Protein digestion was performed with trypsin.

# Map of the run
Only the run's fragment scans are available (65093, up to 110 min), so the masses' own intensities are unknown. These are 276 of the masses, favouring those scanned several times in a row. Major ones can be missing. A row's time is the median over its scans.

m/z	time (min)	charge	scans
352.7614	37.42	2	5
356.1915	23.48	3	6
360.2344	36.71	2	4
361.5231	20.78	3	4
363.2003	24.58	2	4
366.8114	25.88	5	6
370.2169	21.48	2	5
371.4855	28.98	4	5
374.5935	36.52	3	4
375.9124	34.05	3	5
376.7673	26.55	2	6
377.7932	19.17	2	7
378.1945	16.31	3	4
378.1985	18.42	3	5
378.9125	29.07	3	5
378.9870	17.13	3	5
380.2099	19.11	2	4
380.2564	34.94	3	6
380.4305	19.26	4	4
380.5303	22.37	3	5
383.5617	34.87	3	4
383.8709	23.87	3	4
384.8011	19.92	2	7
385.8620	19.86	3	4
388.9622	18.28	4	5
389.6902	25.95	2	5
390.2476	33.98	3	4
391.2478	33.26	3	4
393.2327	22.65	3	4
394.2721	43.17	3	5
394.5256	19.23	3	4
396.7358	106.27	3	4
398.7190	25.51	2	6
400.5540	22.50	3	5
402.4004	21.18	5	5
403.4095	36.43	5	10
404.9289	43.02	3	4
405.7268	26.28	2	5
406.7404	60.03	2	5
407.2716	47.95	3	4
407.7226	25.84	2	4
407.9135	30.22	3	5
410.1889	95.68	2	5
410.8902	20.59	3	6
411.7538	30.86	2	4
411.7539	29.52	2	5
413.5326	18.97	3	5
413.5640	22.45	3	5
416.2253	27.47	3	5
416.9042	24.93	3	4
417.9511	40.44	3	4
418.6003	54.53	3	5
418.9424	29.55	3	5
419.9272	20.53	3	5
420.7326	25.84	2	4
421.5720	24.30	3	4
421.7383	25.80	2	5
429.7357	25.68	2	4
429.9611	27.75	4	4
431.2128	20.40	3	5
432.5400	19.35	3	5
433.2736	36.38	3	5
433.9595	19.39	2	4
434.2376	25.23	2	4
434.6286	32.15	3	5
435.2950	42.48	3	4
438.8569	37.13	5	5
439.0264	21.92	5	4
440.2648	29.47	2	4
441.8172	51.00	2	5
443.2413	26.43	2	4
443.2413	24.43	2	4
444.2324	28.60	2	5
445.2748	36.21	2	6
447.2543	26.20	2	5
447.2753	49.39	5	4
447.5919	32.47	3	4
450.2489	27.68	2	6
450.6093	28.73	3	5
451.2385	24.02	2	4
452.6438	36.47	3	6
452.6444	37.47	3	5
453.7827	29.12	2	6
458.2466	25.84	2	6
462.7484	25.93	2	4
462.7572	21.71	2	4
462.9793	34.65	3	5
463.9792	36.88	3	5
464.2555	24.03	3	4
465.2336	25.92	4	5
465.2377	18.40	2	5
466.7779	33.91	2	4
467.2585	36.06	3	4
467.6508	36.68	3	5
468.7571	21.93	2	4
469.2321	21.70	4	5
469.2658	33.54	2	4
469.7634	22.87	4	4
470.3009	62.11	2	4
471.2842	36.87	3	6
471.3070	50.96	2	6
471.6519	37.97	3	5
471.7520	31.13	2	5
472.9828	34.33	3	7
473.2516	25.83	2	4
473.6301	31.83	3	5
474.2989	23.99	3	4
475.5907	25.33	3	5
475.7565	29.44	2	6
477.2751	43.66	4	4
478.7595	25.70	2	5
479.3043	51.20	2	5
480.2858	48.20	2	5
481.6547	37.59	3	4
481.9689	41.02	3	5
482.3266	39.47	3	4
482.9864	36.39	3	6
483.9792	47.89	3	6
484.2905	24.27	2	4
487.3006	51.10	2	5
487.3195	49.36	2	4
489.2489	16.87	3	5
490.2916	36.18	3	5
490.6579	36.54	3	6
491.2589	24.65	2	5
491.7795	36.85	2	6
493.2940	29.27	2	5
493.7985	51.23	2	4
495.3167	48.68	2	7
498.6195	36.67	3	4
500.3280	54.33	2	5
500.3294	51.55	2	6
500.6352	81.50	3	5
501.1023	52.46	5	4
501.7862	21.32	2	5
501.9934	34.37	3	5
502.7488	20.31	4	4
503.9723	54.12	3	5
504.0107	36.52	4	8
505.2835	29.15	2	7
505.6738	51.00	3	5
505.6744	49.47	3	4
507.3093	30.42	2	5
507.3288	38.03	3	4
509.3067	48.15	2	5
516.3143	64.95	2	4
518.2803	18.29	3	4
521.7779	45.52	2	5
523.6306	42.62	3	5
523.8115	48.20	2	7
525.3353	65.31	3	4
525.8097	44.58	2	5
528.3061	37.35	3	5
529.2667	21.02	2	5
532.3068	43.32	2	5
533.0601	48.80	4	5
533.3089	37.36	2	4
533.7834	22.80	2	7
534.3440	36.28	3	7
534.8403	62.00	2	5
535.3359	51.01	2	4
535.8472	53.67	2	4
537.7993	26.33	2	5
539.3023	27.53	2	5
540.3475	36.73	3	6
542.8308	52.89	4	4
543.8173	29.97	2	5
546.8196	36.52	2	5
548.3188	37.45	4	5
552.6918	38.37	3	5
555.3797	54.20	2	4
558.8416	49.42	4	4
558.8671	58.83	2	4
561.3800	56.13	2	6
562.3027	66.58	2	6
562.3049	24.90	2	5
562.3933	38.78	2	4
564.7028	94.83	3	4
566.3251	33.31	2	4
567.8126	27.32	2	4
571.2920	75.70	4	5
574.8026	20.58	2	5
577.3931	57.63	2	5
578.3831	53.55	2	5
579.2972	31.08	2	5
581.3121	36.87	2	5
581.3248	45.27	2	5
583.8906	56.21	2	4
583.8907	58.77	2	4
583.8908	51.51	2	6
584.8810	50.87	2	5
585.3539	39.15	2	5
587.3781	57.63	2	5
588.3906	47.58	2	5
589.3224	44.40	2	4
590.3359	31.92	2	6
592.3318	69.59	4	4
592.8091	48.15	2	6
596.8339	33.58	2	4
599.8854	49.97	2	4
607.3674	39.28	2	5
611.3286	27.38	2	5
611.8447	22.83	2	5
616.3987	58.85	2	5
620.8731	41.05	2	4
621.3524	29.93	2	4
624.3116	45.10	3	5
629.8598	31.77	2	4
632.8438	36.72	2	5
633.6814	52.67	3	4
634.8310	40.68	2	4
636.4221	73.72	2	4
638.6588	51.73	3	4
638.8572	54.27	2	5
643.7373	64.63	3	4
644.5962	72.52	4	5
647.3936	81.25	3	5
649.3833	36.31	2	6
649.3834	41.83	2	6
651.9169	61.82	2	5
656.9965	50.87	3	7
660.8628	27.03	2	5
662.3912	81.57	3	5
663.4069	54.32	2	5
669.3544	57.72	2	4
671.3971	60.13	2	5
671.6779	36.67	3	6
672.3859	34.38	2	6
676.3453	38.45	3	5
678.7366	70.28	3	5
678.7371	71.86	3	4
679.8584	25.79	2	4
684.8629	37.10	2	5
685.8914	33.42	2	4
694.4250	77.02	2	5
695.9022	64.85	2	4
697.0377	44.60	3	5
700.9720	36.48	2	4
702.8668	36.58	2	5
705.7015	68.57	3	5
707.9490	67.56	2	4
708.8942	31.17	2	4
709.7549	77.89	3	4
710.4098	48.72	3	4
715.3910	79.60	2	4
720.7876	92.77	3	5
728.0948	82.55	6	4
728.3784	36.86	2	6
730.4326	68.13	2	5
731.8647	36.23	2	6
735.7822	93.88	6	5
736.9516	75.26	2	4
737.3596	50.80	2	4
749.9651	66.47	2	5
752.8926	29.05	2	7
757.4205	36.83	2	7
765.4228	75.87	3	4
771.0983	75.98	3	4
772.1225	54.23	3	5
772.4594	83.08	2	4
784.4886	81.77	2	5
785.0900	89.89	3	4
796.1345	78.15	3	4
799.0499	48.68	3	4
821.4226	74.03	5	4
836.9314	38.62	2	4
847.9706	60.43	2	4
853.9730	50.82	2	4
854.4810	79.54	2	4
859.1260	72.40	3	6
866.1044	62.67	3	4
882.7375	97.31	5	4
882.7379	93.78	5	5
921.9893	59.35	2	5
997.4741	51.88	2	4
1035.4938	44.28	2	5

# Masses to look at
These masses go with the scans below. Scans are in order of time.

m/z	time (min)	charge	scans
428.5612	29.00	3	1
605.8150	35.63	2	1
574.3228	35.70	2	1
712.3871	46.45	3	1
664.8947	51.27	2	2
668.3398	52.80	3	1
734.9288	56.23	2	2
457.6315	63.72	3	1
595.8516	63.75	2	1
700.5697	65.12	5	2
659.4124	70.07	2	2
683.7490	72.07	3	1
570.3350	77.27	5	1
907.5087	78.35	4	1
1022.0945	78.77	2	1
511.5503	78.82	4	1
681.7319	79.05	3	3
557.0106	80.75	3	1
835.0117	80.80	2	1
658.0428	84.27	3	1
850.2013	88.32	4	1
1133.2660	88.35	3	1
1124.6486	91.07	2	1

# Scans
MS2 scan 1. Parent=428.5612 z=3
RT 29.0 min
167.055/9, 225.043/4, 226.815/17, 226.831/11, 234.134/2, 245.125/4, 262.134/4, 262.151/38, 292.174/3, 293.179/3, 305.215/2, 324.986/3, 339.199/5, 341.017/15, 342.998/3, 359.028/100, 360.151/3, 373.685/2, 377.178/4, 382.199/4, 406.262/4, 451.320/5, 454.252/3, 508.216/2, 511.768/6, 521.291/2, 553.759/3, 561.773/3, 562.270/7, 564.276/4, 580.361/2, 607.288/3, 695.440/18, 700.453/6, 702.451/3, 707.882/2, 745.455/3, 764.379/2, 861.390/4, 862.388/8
Possible identities: {"[TMTpro]-TDRVMN[Deamidated]SR": "99%"}
Matched peaks:
- 245.125: y2-NH3
- 262.151: y2
- 305.215: intact tag
- 339.199: b3++
- 360.151: y3-NH3
- 373.685: y6-NH3++
- 377.178: y3
- 382.199: y6++
- 406.262: b1
- 454.252: b5++
- 508.216: y4
- 511.768: b6++
- 521.291: b2
- 607.288: y5
- 861.390: y7-NH3

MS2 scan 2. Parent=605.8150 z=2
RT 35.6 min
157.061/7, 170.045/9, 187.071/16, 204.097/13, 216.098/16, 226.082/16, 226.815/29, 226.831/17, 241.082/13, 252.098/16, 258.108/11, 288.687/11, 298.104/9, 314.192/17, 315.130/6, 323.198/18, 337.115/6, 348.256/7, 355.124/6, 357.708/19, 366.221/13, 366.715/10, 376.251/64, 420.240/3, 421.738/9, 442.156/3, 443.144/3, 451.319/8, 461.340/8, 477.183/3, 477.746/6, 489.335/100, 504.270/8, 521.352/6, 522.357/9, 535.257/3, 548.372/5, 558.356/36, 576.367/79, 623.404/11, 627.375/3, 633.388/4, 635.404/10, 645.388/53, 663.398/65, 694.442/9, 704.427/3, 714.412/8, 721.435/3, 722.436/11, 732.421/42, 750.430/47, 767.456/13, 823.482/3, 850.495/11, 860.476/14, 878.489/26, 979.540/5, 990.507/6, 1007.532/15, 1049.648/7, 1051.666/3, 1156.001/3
Possible identities: {"[TMTpro]-AISSSQENA": "99%"}
Matched peaks:
- 187.071: y2-NH3
- 204.097: y2
- 216.098: internal SQ
- 258.108: internal QE
- 315.130: y3-H2O
- 348.256: a1
- 376.251: b1
- 461.340: a2
- 489.335: b2
- 548.372: a3
- 558.356: b3-H2O
- 576.367: b3
- 635.404: a4
- 645.388: b4-H2O
- 663.398: b4
- 722.436: a5
- 732.421: b5-H2O
- 750.430: b5
- 850.495: a6
- 860.476: b6-H2O
- 878.489: b6
- 979.540: a7
- 990.507: b7-NH3
- 1007.532: b7

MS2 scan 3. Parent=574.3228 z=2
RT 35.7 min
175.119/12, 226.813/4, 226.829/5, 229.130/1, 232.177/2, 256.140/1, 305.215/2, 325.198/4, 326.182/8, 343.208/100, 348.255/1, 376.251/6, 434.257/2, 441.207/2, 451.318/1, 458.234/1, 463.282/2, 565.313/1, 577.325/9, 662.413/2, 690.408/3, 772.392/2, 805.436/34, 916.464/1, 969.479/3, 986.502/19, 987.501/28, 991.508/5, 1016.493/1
Possible identities: {"[TMTpro]-ASNIDPAR": "99%"}
Matched peaks:
- 175.119: y1
- 229.130: y2-NH3
- 305.215: intact tag
- 325.198: y3-H2O
- 326.182: y3-NH3
- 343.208: y3
- 348.255: a1
- 376.251: b1
- 441.207: y4-NH3
- 458.234: y4
- 463.282: b2
- 565.313: precursor-H2O++
- 577.325: b3
- 662.413: a4
- 690.408: b4
- 772.392: y7
- 805.436: b5

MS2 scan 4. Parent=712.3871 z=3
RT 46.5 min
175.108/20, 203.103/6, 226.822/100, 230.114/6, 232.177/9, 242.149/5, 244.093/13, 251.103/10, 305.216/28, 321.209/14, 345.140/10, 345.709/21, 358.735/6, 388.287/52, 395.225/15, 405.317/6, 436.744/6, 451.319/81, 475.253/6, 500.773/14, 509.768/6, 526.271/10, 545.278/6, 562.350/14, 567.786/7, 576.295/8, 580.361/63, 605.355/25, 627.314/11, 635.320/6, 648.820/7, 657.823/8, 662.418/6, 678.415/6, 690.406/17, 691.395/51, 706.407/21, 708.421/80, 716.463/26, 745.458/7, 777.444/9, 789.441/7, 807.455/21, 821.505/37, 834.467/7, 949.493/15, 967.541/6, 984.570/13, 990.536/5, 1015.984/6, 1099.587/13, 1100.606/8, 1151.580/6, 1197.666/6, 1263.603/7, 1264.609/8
Possible identities: {"TTGDK[TMTpro]TQDYIQEK[TMTpro]": "99%"}
Matched peaks:
- 175.108: a2
- 203.103: b2
- 230.114: internal TQ
- 242.149: internal IQ
- 244.093: internal QD
- 305.216: intact tag
- 345.140: internal TQD
- 345.709: y3-H2O++
- 395.225: b5-H2O++
- 451.319: y1
- 562.350: y2-H2O
- 567.786: b8-NH3++
- 576.295: b8++
- 580.361: y2
- 605.355: internal GDK[TMTpro]
- 648.820: b9-H2O++
- 657.823: b9++
- 662.418: internal K[TMTpro]TQ
- 690.406: y3-H2O
- 691.395: y3-NH3
- 706.407: internal TGDK[TMTpro]
- 708.421: y3
- 777.444: internal DK[TMTpro]TQ
- 789.441: b5-H2O
- 807.455: b5
- 821.505: y4
- 967.541: y5-NH3
- 984.570: y5
- 1099.587: y6
- 1151.580: b8

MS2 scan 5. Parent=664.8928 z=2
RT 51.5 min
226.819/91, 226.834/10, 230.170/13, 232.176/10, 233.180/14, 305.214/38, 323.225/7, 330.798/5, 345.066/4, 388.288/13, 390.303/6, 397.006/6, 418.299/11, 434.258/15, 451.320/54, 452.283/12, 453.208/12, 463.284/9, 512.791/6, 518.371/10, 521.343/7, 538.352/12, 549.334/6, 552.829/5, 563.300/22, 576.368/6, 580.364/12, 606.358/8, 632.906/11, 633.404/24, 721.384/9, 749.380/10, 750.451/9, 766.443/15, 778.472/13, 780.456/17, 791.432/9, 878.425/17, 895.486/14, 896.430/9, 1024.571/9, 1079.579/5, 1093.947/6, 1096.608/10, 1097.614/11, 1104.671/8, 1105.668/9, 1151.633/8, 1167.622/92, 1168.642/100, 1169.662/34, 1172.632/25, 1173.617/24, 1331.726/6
Possible identities: unassigned

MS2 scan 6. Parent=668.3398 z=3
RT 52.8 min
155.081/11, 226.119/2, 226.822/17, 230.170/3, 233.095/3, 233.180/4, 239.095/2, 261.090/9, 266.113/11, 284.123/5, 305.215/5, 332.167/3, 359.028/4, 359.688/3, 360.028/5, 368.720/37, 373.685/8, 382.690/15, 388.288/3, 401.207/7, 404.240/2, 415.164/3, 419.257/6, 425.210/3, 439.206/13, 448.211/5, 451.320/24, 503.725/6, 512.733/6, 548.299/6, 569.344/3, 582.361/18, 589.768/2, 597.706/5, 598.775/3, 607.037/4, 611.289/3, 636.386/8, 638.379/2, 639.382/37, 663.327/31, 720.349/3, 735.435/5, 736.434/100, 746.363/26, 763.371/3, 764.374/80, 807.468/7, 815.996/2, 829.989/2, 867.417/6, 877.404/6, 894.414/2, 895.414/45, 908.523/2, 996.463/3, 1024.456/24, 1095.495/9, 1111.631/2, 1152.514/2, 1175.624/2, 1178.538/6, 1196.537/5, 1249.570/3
Possible identities: {"[TMTpro]-NEDTMEATAPGMK[TMTpro]": "99%"}
Matched peaks:
- 155.081: internal PG
- 226.119: internal APG
- 233.095: internal TM
- 261.090: internal ME
- 305.215: intact tag
- 368.720: y4++
- 404.240: y5++
- 419.257: b1
- 451.320: y1
- 548.299: b2
- 582.361: y2
- 639.382: y3
- 663.327: b3
- 736.434: y4
- 746.363: b4-H2O
- 764.374: b4
- 807.468: y5
- 867.417: a5
- 877.404: b5-H2O
- 895.414: b5
- 908.523: y6
- 996.463: a6
- 1024.456: b6
- 1095.495: b7
- 1178.538: b8-H2O
- 1196.537: b8
- 1249.570: b9-H2O

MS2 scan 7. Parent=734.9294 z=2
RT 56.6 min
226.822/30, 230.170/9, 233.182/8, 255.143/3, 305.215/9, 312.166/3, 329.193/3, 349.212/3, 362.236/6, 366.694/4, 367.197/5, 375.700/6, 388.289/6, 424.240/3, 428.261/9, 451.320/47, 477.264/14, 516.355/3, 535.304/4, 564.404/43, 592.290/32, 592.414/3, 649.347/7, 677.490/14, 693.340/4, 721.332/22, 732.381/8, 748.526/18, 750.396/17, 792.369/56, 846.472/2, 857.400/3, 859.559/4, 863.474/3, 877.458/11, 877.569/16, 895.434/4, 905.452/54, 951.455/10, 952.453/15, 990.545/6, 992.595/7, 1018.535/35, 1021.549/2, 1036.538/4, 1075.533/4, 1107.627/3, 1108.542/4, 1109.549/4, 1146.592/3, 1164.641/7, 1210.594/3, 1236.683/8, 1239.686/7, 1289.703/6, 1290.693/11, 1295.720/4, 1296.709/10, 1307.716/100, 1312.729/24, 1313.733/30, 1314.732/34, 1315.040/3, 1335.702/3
Possible identities: {"[TMTpro]-GDDEAILK[TMTpro]": "99%"}
Matched peaks:
- 305.215: intact tag
- 362.236: b1
- 451.320: y1
- 477.264: b2
- 564.404: y2
- 592.290: b3
- 677.490: y3
- 693.340: a4
- 721.332: b4
- 748.526: y4
- 792.369: b5
- 859.559: y5-H2O
- 877.458: a6
- 877.569: y5
- 905.452: b6
- 990.545: a7
- 992.595: y6
- 1018.535: b7
- 1107.627: y7
Probable co-eluting peptide: [TMTpro]-TENTIETGVGYSTDVGPR (3+, m/z 734.04): y3 329.193, y4 428.261, b2 535.304, b3 649.347, b4 750.396, b5 863.474, y9 951.455

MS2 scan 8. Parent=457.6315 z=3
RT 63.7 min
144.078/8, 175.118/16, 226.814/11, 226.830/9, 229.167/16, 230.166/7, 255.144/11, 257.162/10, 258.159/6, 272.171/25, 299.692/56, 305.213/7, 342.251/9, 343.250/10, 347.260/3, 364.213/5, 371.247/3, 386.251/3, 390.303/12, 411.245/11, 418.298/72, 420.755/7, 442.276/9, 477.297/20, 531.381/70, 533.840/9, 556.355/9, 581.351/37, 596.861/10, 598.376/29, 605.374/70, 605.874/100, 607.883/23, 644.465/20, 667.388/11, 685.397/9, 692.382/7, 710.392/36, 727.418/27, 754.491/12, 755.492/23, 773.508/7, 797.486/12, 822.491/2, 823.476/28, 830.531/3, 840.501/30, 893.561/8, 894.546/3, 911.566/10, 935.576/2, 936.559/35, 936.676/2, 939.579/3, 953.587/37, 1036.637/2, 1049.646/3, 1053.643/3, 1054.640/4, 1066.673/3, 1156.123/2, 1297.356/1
Possible identities: {"[TMTpro]-IIIEGIRPR": "99%"}
Matched peaks:
- 175.118: y1
- 255.144: y2-NH3
- 272.171: y2
- 299.692: y5++
- 305.213: intact tag
- 364.213: y6++
- 390.303: a1
- 411.245: y3-NH3
- 418.298: b1
- 420.755: y7++
- 477.297: y8++
- 531.381: b2
- 581.351: y5-NH3
- 598.376: y5
- 644.465: b3
- 710.392: y6-NH3
- 727.418: y6
- 755.492: b4-H2O
- 773.508: b4
- 822.491: y7-H2O
- 823.476: y7-NH3
- 830.531: b5
- 840.501: y7
- 935.576: y8-H2O
- 936.559: y8-NH3
- 953.587: y8

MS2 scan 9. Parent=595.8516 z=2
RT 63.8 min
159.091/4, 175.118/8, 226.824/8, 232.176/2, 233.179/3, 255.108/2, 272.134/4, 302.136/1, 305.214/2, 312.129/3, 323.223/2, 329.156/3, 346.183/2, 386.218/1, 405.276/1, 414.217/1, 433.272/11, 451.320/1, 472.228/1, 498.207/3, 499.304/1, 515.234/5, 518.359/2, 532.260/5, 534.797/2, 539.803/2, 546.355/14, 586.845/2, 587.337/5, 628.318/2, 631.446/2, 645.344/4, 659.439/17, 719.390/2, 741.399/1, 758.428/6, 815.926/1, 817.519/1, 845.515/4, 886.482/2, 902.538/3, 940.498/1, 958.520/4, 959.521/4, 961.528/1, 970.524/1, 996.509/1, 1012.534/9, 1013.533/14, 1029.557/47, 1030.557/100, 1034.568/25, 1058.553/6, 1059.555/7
Possible identities: {"[TMTpro]-QLLWGNR": "99%"}
Matched peaks:
- 159.091: imm W
- 175.118: y1
- 272.134: y2-NH3
- 305.214: intact tag
- 329.156: y3-NH3
- 346.183: y3
- 405.276: a1
- 433.272: b1
- 515.234: y4-NH3
- 518.359: a2
- 532.260: y4
- 546.355: b2
- 586.845: precursor-H2O++
- 587.337: precursor-NH3++
- 628.318: y5-NH3
- 631.446: a3
- 645.344: y5
- 659.439: b3
- 741.399: y6-NH3
- 758.428: y6
- 817.519: a4
- 845.515: b4
- 902.538: b5

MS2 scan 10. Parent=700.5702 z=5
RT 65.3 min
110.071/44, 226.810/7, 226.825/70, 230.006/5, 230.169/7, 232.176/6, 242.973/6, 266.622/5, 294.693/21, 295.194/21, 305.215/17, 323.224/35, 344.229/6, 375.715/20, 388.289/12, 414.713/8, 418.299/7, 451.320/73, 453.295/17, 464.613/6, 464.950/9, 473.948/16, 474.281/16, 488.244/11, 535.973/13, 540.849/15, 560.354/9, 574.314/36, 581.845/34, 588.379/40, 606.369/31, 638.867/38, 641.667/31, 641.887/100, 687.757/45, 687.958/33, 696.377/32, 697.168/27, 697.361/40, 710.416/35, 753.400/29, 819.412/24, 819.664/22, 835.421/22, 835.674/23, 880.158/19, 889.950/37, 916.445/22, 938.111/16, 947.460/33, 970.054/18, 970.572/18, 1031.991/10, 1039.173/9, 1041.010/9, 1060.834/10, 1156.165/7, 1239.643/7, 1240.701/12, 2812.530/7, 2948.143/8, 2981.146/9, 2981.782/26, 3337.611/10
Possible identities: no reliable match

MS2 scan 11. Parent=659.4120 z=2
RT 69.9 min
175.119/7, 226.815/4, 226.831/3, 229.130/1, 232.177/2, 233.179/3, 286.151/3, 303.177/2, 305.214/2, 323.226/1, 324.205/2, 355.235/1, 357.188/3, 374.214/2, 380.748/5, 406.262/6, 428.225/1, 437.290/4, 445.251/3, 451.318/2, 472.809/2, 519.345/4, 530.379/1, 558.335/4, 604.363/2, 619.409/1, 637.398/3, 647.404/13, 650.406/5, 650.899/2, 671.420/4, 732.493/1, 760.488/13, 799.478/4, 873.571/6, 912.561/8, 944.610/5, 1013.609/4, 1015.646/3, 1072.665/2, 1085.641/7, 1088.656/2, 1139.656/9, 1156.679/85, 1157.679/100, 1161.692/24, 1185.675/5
Possible identities: {"[TMTpro]-TLQLLAAGAR": "99%"}
Matched peaks:
- 175.119: y1
- 229.130: y2-NH3
- 286.151: y3-NH3
- 303.177: y3
- 305.214: intact tag
- 355.235: internal LQL
- 357.188: y4-NH3
- 374.214: y4
- 406.262: b1
- 428.225: y5-NH3
- 445.251: y5
- 519.345: b2
- 558.335: y6
- 619.409: a3
- 647.404: b3
- 650.406: precursor-H2O++
- 650.899: precursor-NH3++
- 671.420: y7
- 732.493: a4
- 760.488: b4
- 799.478: y8
- 873.571: b5
- 912.561: y9
- 944.610: b6
- 1015.646: b7
- 1072.665: b8

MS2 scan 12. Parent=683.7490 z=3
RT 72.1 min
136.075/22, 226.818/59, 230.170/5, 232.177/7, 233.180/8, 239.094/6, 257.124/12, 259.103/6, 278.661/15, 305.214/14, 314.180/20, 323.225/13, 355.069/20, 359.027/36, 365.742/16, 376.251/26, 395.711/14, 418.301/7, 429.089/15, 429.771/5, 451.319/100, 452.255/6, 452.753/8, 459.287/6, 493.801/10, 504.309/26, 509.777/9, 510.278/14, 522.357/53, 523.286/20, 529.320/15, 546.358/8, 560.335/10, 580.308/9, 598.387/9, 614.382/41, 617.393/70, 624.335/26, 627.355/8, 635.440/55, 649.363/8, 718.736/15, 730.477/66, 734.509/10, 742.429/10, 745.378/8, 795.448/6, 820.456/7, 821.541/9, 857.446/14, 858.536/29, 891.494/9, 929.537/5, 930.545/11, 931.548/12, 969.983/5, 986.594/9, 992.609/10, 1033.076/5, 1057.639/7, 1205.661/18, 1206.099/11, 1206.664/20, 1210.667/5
Possible identities: {"[TMTpro]-AQIIQQAGNSVLAK[TMTpro]": "99%"}
Matched peaks:
- 257.124: internal QQ
- 259.103: internal GNS
- 305.214: intact tag
- 376.251: b1
- 451.319: y1
- 459.287: y6-H2O++
- 504.309: b2
- 522.357: y2
- 617.393: b3
- 635.440: y3
- 730.477: b4
- 734.509: y4
- 821.541: y5
- 858.536: b5
- 986.594: b6
- 992.609: y7
- 1057.639: b7

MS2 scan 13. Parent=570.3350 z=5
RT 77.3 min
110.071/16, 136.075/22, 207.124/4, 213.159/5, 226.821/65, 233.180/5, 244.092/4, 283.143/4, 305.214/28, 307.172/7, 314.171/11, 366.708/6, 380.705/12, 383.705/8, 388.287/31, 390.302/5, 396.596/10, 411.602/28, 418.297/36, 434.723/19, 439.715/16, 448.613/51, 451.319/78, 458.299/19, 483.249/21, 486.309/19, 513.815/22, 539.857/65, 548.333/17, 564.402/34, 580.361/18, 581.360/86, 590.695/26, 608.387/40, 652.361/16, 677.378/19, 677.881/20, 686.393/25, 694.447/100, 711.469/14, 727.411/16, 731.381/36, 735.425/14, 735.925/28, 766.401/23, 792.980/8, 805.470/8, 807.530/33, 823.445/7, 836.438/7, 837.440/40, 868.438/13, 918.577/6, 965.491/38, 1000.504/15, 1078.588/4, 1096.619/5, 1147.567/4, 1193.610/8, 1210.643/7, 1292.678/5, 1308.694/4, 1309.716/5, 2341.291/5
Possible identities: {"[TMTpro]-ILK[TMTpro]DHQIVVDIPHGEAWLR": "99%"}
Matched peaks:
- 110.071: imm H
- 305.214: intact tag
- 314.171: internal VVD
- 390.302: a1
- 418.297: b1
- 434.723: y7++
- 448.613: b6+++
- 483.249: y8++
- 486.309: b7+++
- 539.857: b4++
- 590.695: b10+++
- 608.387: b5++
- 731.381: y6
- 868.438: y7
- 965.491: y8
- 1193.610: y10
- 1292.678: y11
Probable co-eluting peptide: [TMTpro]-FAENAYFIK[TMTpro] (3+, m/z 570.99): y1 451.319, y2 564.402, b3 652.361, y3 711.469, b4 766.401, b5 837.440, b6 1000.504, b7 1147.567

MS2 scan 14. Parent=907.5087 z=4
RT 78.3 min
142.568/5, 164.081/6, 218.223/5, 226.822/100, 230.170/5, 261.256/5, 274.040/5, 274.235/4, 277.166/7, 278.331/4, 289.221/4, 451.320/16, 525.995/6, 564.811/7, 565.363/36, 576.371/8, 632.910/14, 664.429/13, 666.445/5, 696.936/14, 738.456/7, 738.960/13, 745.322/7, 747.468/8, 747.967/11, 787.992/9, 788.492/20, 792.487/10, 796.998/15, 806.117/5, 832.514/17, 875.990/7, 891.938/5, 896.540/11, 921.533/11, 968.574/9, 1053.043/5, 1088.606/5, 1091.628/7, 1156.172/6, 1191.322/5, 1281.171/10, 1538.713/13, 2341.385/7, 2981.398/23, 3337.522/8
Possible identities: {"[TMTpro]-K[TMTpro]VSDLIQTVAQGSQEQSQGIEQVNK[TMTpro]": "99%"}
Matched peaks:
- 451.320: y1
- 565.363: y2
- 576.371: b5++
- 632.910: b6++
- 664.429: y3
- 696.936: b7++
- 738.456: b8-H2O++
- 738.960: b8-NH3++
- 747.468: b8++
- 747.967: b8++ M+1
- 787.992: b9-H2O++
- 788.492: b9-NH3++
- 792.487: y4
- 796.998: b9++
- 832.514: b10++
- 896.540: b11++
- 921.533: y5
- 968.574: b13++
- 1088.606: b15-NH3++
- 1091.628: y7

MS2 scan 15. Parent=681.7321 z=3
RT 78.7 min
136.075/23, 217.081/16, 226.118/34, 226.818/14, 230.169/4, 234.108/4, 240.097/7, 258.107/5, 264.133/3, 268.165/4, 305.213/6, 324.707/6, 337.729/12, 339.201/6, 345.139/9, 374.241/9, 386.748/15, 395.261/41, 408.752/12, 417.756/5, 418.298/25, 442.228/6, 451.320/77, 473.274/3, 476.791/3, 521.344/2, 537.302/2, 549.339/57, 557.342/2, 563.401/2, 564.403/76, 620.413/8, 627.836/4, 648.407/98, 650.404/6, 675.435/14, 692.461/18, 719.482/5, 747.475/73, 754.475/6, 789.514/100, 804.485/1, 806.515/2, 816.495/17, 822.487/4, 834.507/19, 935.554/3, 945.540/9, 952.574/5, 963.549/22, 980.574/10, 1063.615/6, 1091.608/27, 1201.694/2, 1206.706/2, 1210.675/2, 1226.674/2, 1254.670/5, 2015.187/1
Possible identities: {"[TMTpro]-LMVVSEQYPQLK[TMTpro]": "99%"}
Matched peaks:
- 136.075: imm Y
- 217.081: internal SE
- 226.118: internal PQ
- 240.097: internal EQ-H2O
- 258.107: internal EQ
- 305.213: intact tag
- 339.201: internal PQL
- 345.139: internal SEQ
- 386.748: y4-NH3++
- 395.261: y4++
- 418.298: b1
- 451.320: y1
- 476.791: y5++
- 521.344: a2
- 549.339: b2
- 564.403: y2
- 620.413: a3
- 648.407: b3
- 675.435: y3-NH3
- 692.461: y3
- 719.482: a4
- 747.475: b4
- 789.514: y4
- 806.515: a5
- 816.495: b5-H2O
- 834.507: b5
- 935.554: y5-NH3
- 945.540: b6-H2O
- 952.574: y5
- 963.549: b6
- 1063.615: y6-NH3
- 1091.608: b7
- 1226.674: a8
- 1254.670: b8

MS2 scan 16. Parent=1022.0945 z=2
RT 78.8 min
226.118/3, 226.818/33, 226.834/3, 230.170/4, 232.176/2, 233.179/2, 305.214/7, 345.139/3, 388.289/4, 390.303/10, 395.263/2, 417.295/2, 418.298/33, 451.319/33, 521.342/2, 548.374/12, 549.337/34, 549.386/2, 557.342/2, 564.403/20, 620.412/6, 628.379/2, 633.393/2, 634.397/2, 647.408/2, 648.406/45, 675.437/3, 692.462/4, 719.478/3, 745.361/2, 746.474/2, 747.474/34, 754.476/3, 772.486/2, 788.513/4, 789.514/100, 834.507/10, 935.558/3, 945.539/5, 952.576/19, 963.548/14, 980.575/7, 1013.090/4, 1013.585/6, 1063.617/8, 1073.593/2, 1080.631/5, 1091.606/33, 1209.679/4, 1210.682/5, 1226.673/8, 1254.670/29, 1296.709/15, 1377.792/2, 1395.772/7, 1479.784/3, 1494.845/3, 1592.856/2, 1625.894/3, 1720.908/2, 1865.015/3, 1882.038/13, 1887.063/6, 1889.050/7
The same neutral mass as scan 15, in a different charge state and at about the same time. Shared peaks include that scan's b6, b7, b8, y1, y2, y3, y4 and y5.
Possible identities: {"[TMTpro]-LMVVSEQYPQLK[TMTpro]": "99%"}
Matched peaks:
- 226.118: internal PQ
- 305.214: intact tag
- 345.139: internal SEQ
- 390.303: a1
- 418.298: b1
- 451.319: y1
- 521.342: a2
- 549.337: b2
- 564.403: y2
- 620.412: a3
- 648.406: b3
- 675.437: y3-NH3
- 692.462: y3
- 719.478: a4
- 747.474: b4
- 772.486: y4-NH3
- 789.514: y4
- 834.507: b5
- 935.558: y5-NH3
- 945.539: b6-H2O
- 952.576: y5
- 963.548: b6
- 1013.090: precursor-H2O++
- 1013.585: precursor-NH3++
- 1063.617: y6-NH3
- 1073.593: b7-H2O
- 1080.631: y6
- 1091.606: b7
- 1209.679: y7
- 1210.682: y7 M+1
- 1226.673: a8
- 1254.670: b8
- 1296.709: y8
- 1395.772: y9
- 1479.784: b10
- 1494.845: y10
- 1592.856: b11
- 1625.894: y11

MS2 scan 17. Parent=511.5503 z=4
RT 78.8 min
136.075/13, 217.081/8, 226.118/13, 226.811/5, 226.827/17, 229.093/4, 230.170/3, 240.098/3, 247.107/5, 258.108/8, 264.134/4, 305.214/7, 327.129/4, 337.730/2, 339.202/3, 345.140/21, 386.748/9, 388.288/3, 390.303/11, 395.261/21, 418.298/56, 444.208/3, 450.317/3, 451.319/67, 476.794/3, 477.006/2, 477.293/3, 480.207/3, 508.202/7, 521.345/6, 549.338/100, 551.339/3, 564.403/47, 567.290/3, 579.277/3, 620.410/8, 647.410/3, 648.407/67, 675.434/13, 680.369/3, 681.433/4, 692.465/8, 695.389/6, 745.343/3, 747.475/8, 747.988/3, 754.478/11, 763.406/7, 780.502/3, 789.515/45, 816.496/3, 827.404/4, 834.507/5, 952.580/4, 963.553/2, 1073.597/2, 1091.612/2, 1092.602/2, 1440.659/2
The same neutral mass as scan 16, at another charge and at about the same time. Recurring here: that scan's b5, b6, b7, y1, y2, y3, y4 and y5.
Possible identities: {"[TMTpro]-LMVVSEQYPQLK[TMTpro]": "99%"}
Matched peaks:
- 136.075: imm Y
- 217.081: internal SE
- 226.118: internal PQ
- 240.098: internal EQ-H2O
- 258.108: internal EQ
- 305.214: intact tag
- 327.129: internal SEQ-H2O
- 339.202: internal PQL
- 345.140: internal SEQ
- 386.748: y4-NH3++
- 390.303: a1
- 395.261: y4++
- 418.298: b1
- 444.208: internal VSEQ
- 451.319: y1
- 476.794: y5++
- 477.293: y5++ M+1
- 508.202: internal SEQY
- 521.345: a2
- 549.338: b2
- 564.403: y2
- 620.410: a3
- 648.407: b3
- 675.434: y3-NH3
- 692.465: y3
- 747.475: b4
- 789.515: y4
- 816.496: b5-H2O
- 834.507: b5
- 952.580: y5
- 963.553: b6
- 1073.597: b7-H2O
- 1091.612: b7

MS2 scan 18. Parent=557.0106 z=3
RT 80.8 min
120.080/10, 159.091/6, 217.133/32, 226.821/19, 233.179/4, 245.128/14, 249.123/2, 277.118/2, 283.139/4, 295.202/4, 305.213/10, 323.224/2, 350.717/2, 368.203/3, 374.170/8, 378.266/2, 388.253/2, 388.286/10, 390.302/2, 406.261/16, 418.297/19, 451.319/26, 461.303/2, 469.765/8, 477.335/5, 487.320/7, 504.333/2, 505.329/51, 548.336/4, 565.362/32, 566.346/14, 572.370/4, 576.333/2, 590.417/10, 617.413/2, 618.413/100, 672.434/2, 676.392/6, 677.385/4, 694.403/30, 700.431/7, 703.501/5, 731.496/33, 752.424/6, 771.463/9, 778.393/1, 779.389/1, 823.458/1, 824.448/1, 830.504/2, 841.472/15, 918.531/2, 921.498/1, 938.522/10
Possible identities: {"[TMTpro]-TVLIPFENK[TMTpro]": "99%"}
Matched peaks:
- 120.080: imm F
- 217.133: internal PF-CO
- 245.128: internal PF
- 249.123: internal FE-CO
- 277.118: internal FE
- 305.213: intact tag
- 374.170: internal PFE
- 378.266: a1
- 406.261: b1
- 451.319: y1
- 469.765: y5++
- 477.335: a2
- 487.320: b2-H2O
- 505.329: b2
- 548.336: y2-NH3
- 565.362: y2
- 590.417: a3
- 618.413: b3
- 676.392: y3-H2O
- 694.403: y3
- 703.501: a4
- 731.496: b4
- 823.458: y4-H2O
- 824.448: y4-NH3
- 841.472: y4
- 921.498: y5-NH3
- 938.522: y5
Probable co-eluting peptide: [TMTpro]-LPGQAFWDK[TMTpro] (3+, m/z 557.32): y2 566.346, b3 572.370, b4 700.431, y3 752.424, b5 771.463, b6 918.531

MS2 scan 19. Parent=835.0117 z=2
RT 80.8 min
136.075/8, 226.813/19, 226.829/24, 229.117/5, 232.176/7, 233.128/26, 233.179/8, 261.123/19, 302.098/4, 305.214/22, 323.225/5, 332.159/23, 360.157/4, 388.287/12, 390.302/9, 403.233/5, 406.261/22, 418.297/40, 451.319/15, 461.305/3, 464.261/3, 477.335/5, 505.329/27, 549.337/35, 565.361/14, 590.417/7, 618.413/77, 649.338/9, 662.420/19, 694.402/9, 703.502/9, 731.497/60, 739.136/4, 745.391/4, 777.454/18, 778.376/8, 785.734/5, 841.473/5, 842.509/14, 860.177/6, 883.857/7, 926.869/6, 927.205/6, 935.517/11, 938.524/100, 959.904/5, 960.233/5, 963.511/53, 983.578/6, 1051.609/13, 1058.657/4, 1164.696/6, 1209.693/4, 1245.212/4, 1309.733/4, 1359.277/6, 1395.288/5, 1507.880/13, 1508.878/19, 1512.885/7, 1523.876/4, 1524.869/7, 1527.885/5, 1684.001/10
Same neutral mass as scan 18, in a different charge state and at about the same time. Recurring here: scan 18's b2, b3, b4, y1, y2, y3, y4 and y5.
Possible identities: {"[TMTpro]-TVLIPFENK[TMTpro]": "99%"}
Matched peaks:
- 305.214: intact tag
- 406.261: b1
- 451.319: y1
- 477.335: a2
- 505.329: b2
- 565.361: y2
- 590.417: a3
- 618.413: b3
- 694.402: y3
- 703.502: a4
- 731.497: b4
- 841.473: y4
- 938.524: y5
- 1051.609: y6
- 1164.696: y7

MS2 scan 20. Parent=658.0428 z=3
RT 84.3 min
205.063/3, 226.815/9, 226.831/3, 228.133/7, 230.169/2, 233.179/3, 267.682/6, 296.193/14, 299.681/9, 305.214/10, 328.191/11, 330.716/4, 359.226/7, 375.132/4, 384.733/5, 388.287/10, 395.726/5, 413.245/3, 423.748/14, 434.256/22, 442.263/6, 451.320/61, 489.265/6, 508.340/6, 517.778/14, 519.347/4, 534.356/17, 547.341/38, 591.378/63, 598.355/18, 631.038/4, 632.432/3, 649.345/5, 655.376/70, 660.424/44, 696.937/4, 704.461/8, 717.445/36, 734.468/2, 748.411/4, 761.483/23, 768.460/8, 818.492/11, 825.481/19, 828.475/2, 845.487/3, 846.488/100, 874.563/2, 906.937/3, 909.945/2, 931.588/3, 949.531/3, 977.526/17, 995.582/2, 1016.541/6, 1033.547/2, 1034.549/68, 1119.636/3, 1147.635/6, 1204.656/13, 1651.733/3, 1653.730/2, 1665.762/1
Possible identities: {"[TMTpro]-EILGEMGLGLGM[Oxidation]K[TMTpro]": "99%"}
Matched peaks:
- 205.063: internal GM[Oxidation]
- 228.133: internal GLG
- 267.682: y2-CH4SO++
- 296.193: y3-CH4SO++
- 299.681: y2++
- 305.214: intact tag
- 328.191: y3++
- 375.132: internal GEMG
- 384.733: y4++
- 413.245: y5++
- 434.256: b1
- 451.320: y1
- 519.347: a2
- 534.356: y2-CH4SO
- 547.341: b2
- 591.378: y3-CH4SO
- 598.355: y2
- 632.432: a3
- 655.376: y3
- 660.424: b3
- 704.461: y4-CH4SO
- 717.445: b4
- 761.483: y5-CH4SO
- 768.460: y4
- 818.492: a5
- 825.481: y5
- 828.475: b5-H2O
- 846.488: b5
- 874.563: y6-CH4SO
- 931.588: y7-CH4SO
- 949.531: a6
- 977.526: b6
- 995.582: y7
- 1016.541: b7-H2O
- 1034.549: b7
- 1119.636: a8
- 1147.635: b8
- 1204.656: b9

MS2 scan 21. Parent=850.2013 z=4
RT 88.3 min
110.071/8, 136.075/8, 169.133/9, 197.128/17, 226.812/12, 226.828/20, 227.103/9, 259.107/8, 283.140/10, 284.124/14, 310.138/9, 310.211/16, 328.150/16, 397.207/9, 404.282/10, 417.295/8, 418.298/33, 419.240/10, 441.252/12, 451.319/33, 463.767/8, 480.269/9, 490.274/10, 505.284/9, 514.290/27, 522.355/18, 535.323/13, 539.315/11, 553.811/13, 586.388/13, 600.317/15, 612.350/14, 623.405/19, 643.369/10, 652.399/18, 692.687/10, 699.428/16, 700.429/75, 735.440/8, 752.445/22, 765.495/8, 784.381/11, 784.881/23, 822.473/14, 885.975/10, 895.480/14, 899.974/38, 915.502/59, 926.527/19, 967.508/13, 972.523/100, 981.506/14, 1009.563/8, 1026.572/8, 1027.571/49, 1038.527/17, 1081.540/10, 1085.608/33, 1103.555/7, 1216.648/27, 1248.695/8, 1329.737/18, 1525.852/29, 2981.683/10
Possible identities: {"[TMTpro]-AYIN[Deamidated]QGESGENVLVEEIPADLVETAK[TMTpro]": "55%", "[TMTpro]-AYINQ[Deamidated]GESGENVLVEEIPADLVETAK[TMTpro]": "35%"}
Matched peaks (top candidate):
- 136.075: imm Y
- 451.319: y1
- 522.355: y2
- 539.315: b2
- 623.405: y3
- 652.399: b3
- 752.445: y4
- 895.480: b5
- 1081.540: b7

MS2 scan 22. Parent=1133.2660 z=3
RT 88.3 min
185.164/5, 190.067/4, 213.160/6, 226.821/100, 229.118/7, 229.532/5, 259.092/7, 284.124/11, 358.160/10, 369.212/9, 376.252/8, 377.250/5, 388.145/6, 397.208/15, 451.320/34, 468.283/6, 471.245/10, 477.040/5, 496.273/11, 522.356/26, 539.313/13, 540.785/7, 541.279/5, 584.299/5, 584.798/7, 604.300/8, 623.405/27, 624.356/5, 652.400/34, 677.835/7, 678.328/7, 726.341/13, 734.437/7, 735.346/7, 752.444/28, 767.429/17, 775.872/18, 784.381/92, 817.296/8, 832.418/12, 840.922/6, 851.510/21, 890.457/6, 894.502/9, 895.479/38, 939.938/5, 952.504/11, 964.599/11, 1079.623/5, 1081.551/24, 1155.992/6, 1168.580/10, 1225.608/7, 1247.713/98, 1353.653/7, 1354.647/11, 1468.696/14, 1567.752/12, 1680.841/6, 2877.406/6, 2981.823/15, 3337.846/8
Possible identities: {"[TMTpro]-AYIN[Deamidated]QGESGENVLVEEIPADLVETAK[TMTpro]": "98%"}
Matched peaks:
- 185.164: internal VL-CO
- 213.160: internal VL
- 229.118: internal IN[Deamidated]
- 259.092: internal EE
- 284.124: internal PAD
- 358.160: internal VEE
- 376.252: b1
- 388.145: internal SGEN
- 397.208: internal IPAD
- 451.320: y1
- 471.245: internal LVEE
- 496.273: internal PADLV
- 522.356: y2
- 539.313: b2
- 623.405: y3
- 624.356: y9++
- 652.400: b3
- 734.437: y4-H2O
- 752.444: y4
- 767.429: b4
- 851.510: y5
- 895.479: b5
- 952.504: b6
- 964.599: y6
- 1079.623: y7
- 1081.551: b7
- 1168.580: b8
- 1225.608: b9
- 1247.713: y9
- 1354.647: b10
- 1468.696: b11
- 1567.752: b12
- 1680.841: b13

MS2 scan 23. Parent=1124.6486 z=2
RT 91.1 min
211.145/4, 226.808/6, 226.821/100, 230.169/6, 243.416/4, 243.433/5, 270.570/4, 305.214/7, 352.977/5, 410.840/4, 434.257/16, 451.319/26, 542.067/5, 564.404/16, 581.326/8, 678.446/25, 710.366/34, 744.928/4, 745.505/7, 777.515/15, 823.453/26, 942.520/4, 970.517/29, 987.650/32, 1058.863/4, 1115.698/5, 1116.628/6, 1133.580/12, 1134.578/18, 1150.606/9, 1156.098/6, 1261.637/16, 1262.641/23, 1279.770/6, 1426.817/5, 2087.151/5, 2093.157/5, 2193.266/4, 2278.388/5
Possible identities: {"[TMTpro]-EFELFYQPIVNLK[TMTpro]": "99%"}
Matched peaks:
- 211.145: internal PI
- 305.214: intact tag
- 434.257: b1
- 451.319: y1
- 564.404: y2
- 581.326: b2
- 678.446: y3
- 710.366: b3
- 777.515: y4
- 823.453: b4
- 942.520: a5
- 970.517: b5
- 987.650: y6
- 1115.698: y7
- 1133.580: b6
- 1261.637: b7
- 1262.641: b7 M+1

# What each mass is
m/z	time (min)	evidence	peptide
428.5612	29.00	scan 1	[TMTpro]-TDRVMN[Deamidated]SR
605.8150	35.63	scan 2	[TMTpro]-AISSSQENA
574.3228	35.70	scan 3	[TMTpro]-ASNIDPAR
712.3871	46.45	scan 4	TTGDK[TMTpro]TQDYIQEK[TMTpro]
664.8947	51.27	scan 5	not assigned
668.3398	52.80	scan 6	[TMTpro]-NEDTMEATAPGMK[TMTpro]
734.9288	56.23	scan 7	[TMTpro]-GDDEAILK[TMTpro]
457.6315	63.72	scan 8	[TMTpro]-IIIEGIRPR
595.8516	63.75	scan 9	[TMTpro]-QLLWGNR
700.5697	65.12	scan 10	not assigned
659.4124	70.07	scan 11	[TMTpro]-TLQLLAAGAR
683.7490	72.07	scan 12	[TMTpro]-AQIIQQAGNSVLAK[TMTpro]
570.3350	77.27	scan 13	[TMTpro]-ILK[TMTpro]DHQIVVDIPHGEAWLR
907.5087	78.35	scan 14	[TMTpro]-K[TMTpro]VSDLIQTVAQGSQEQSQGIEQVNK[TMTpro]
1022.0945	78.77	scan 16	[TMTpro]-LMVVSEQYPQLK[TMTpro]
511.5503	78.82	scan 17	[TMTpro]-LMVVSEQYPQLK[TMTpro]
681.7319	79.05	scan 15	[TMTpro]-LMVVSEQYPQLK[TMTpro]
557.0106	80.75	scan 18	[TMTpro]-TVLIPFENK[TMTpro]
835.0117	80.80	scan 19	[TMTpro]-TVLIPFENK[TMTpro]
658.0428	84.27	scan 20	[TMTpro]-EILGEMGLGLGM[Oxidation]K[TMTpro]
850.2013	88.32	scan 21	[TMTpro]-AYIN[Deamidated]QGESGENVLVEEIPADLVETAK[TMTpro] (site uncertain)
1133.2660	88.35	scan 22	[TMTpro]-AYIN[Deamidated]QGESGENVLVEEIPADLVETAK[TMTpro]
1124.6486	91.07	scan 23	[TMTpro]-EFELFYQPIVNLK[TMTpro]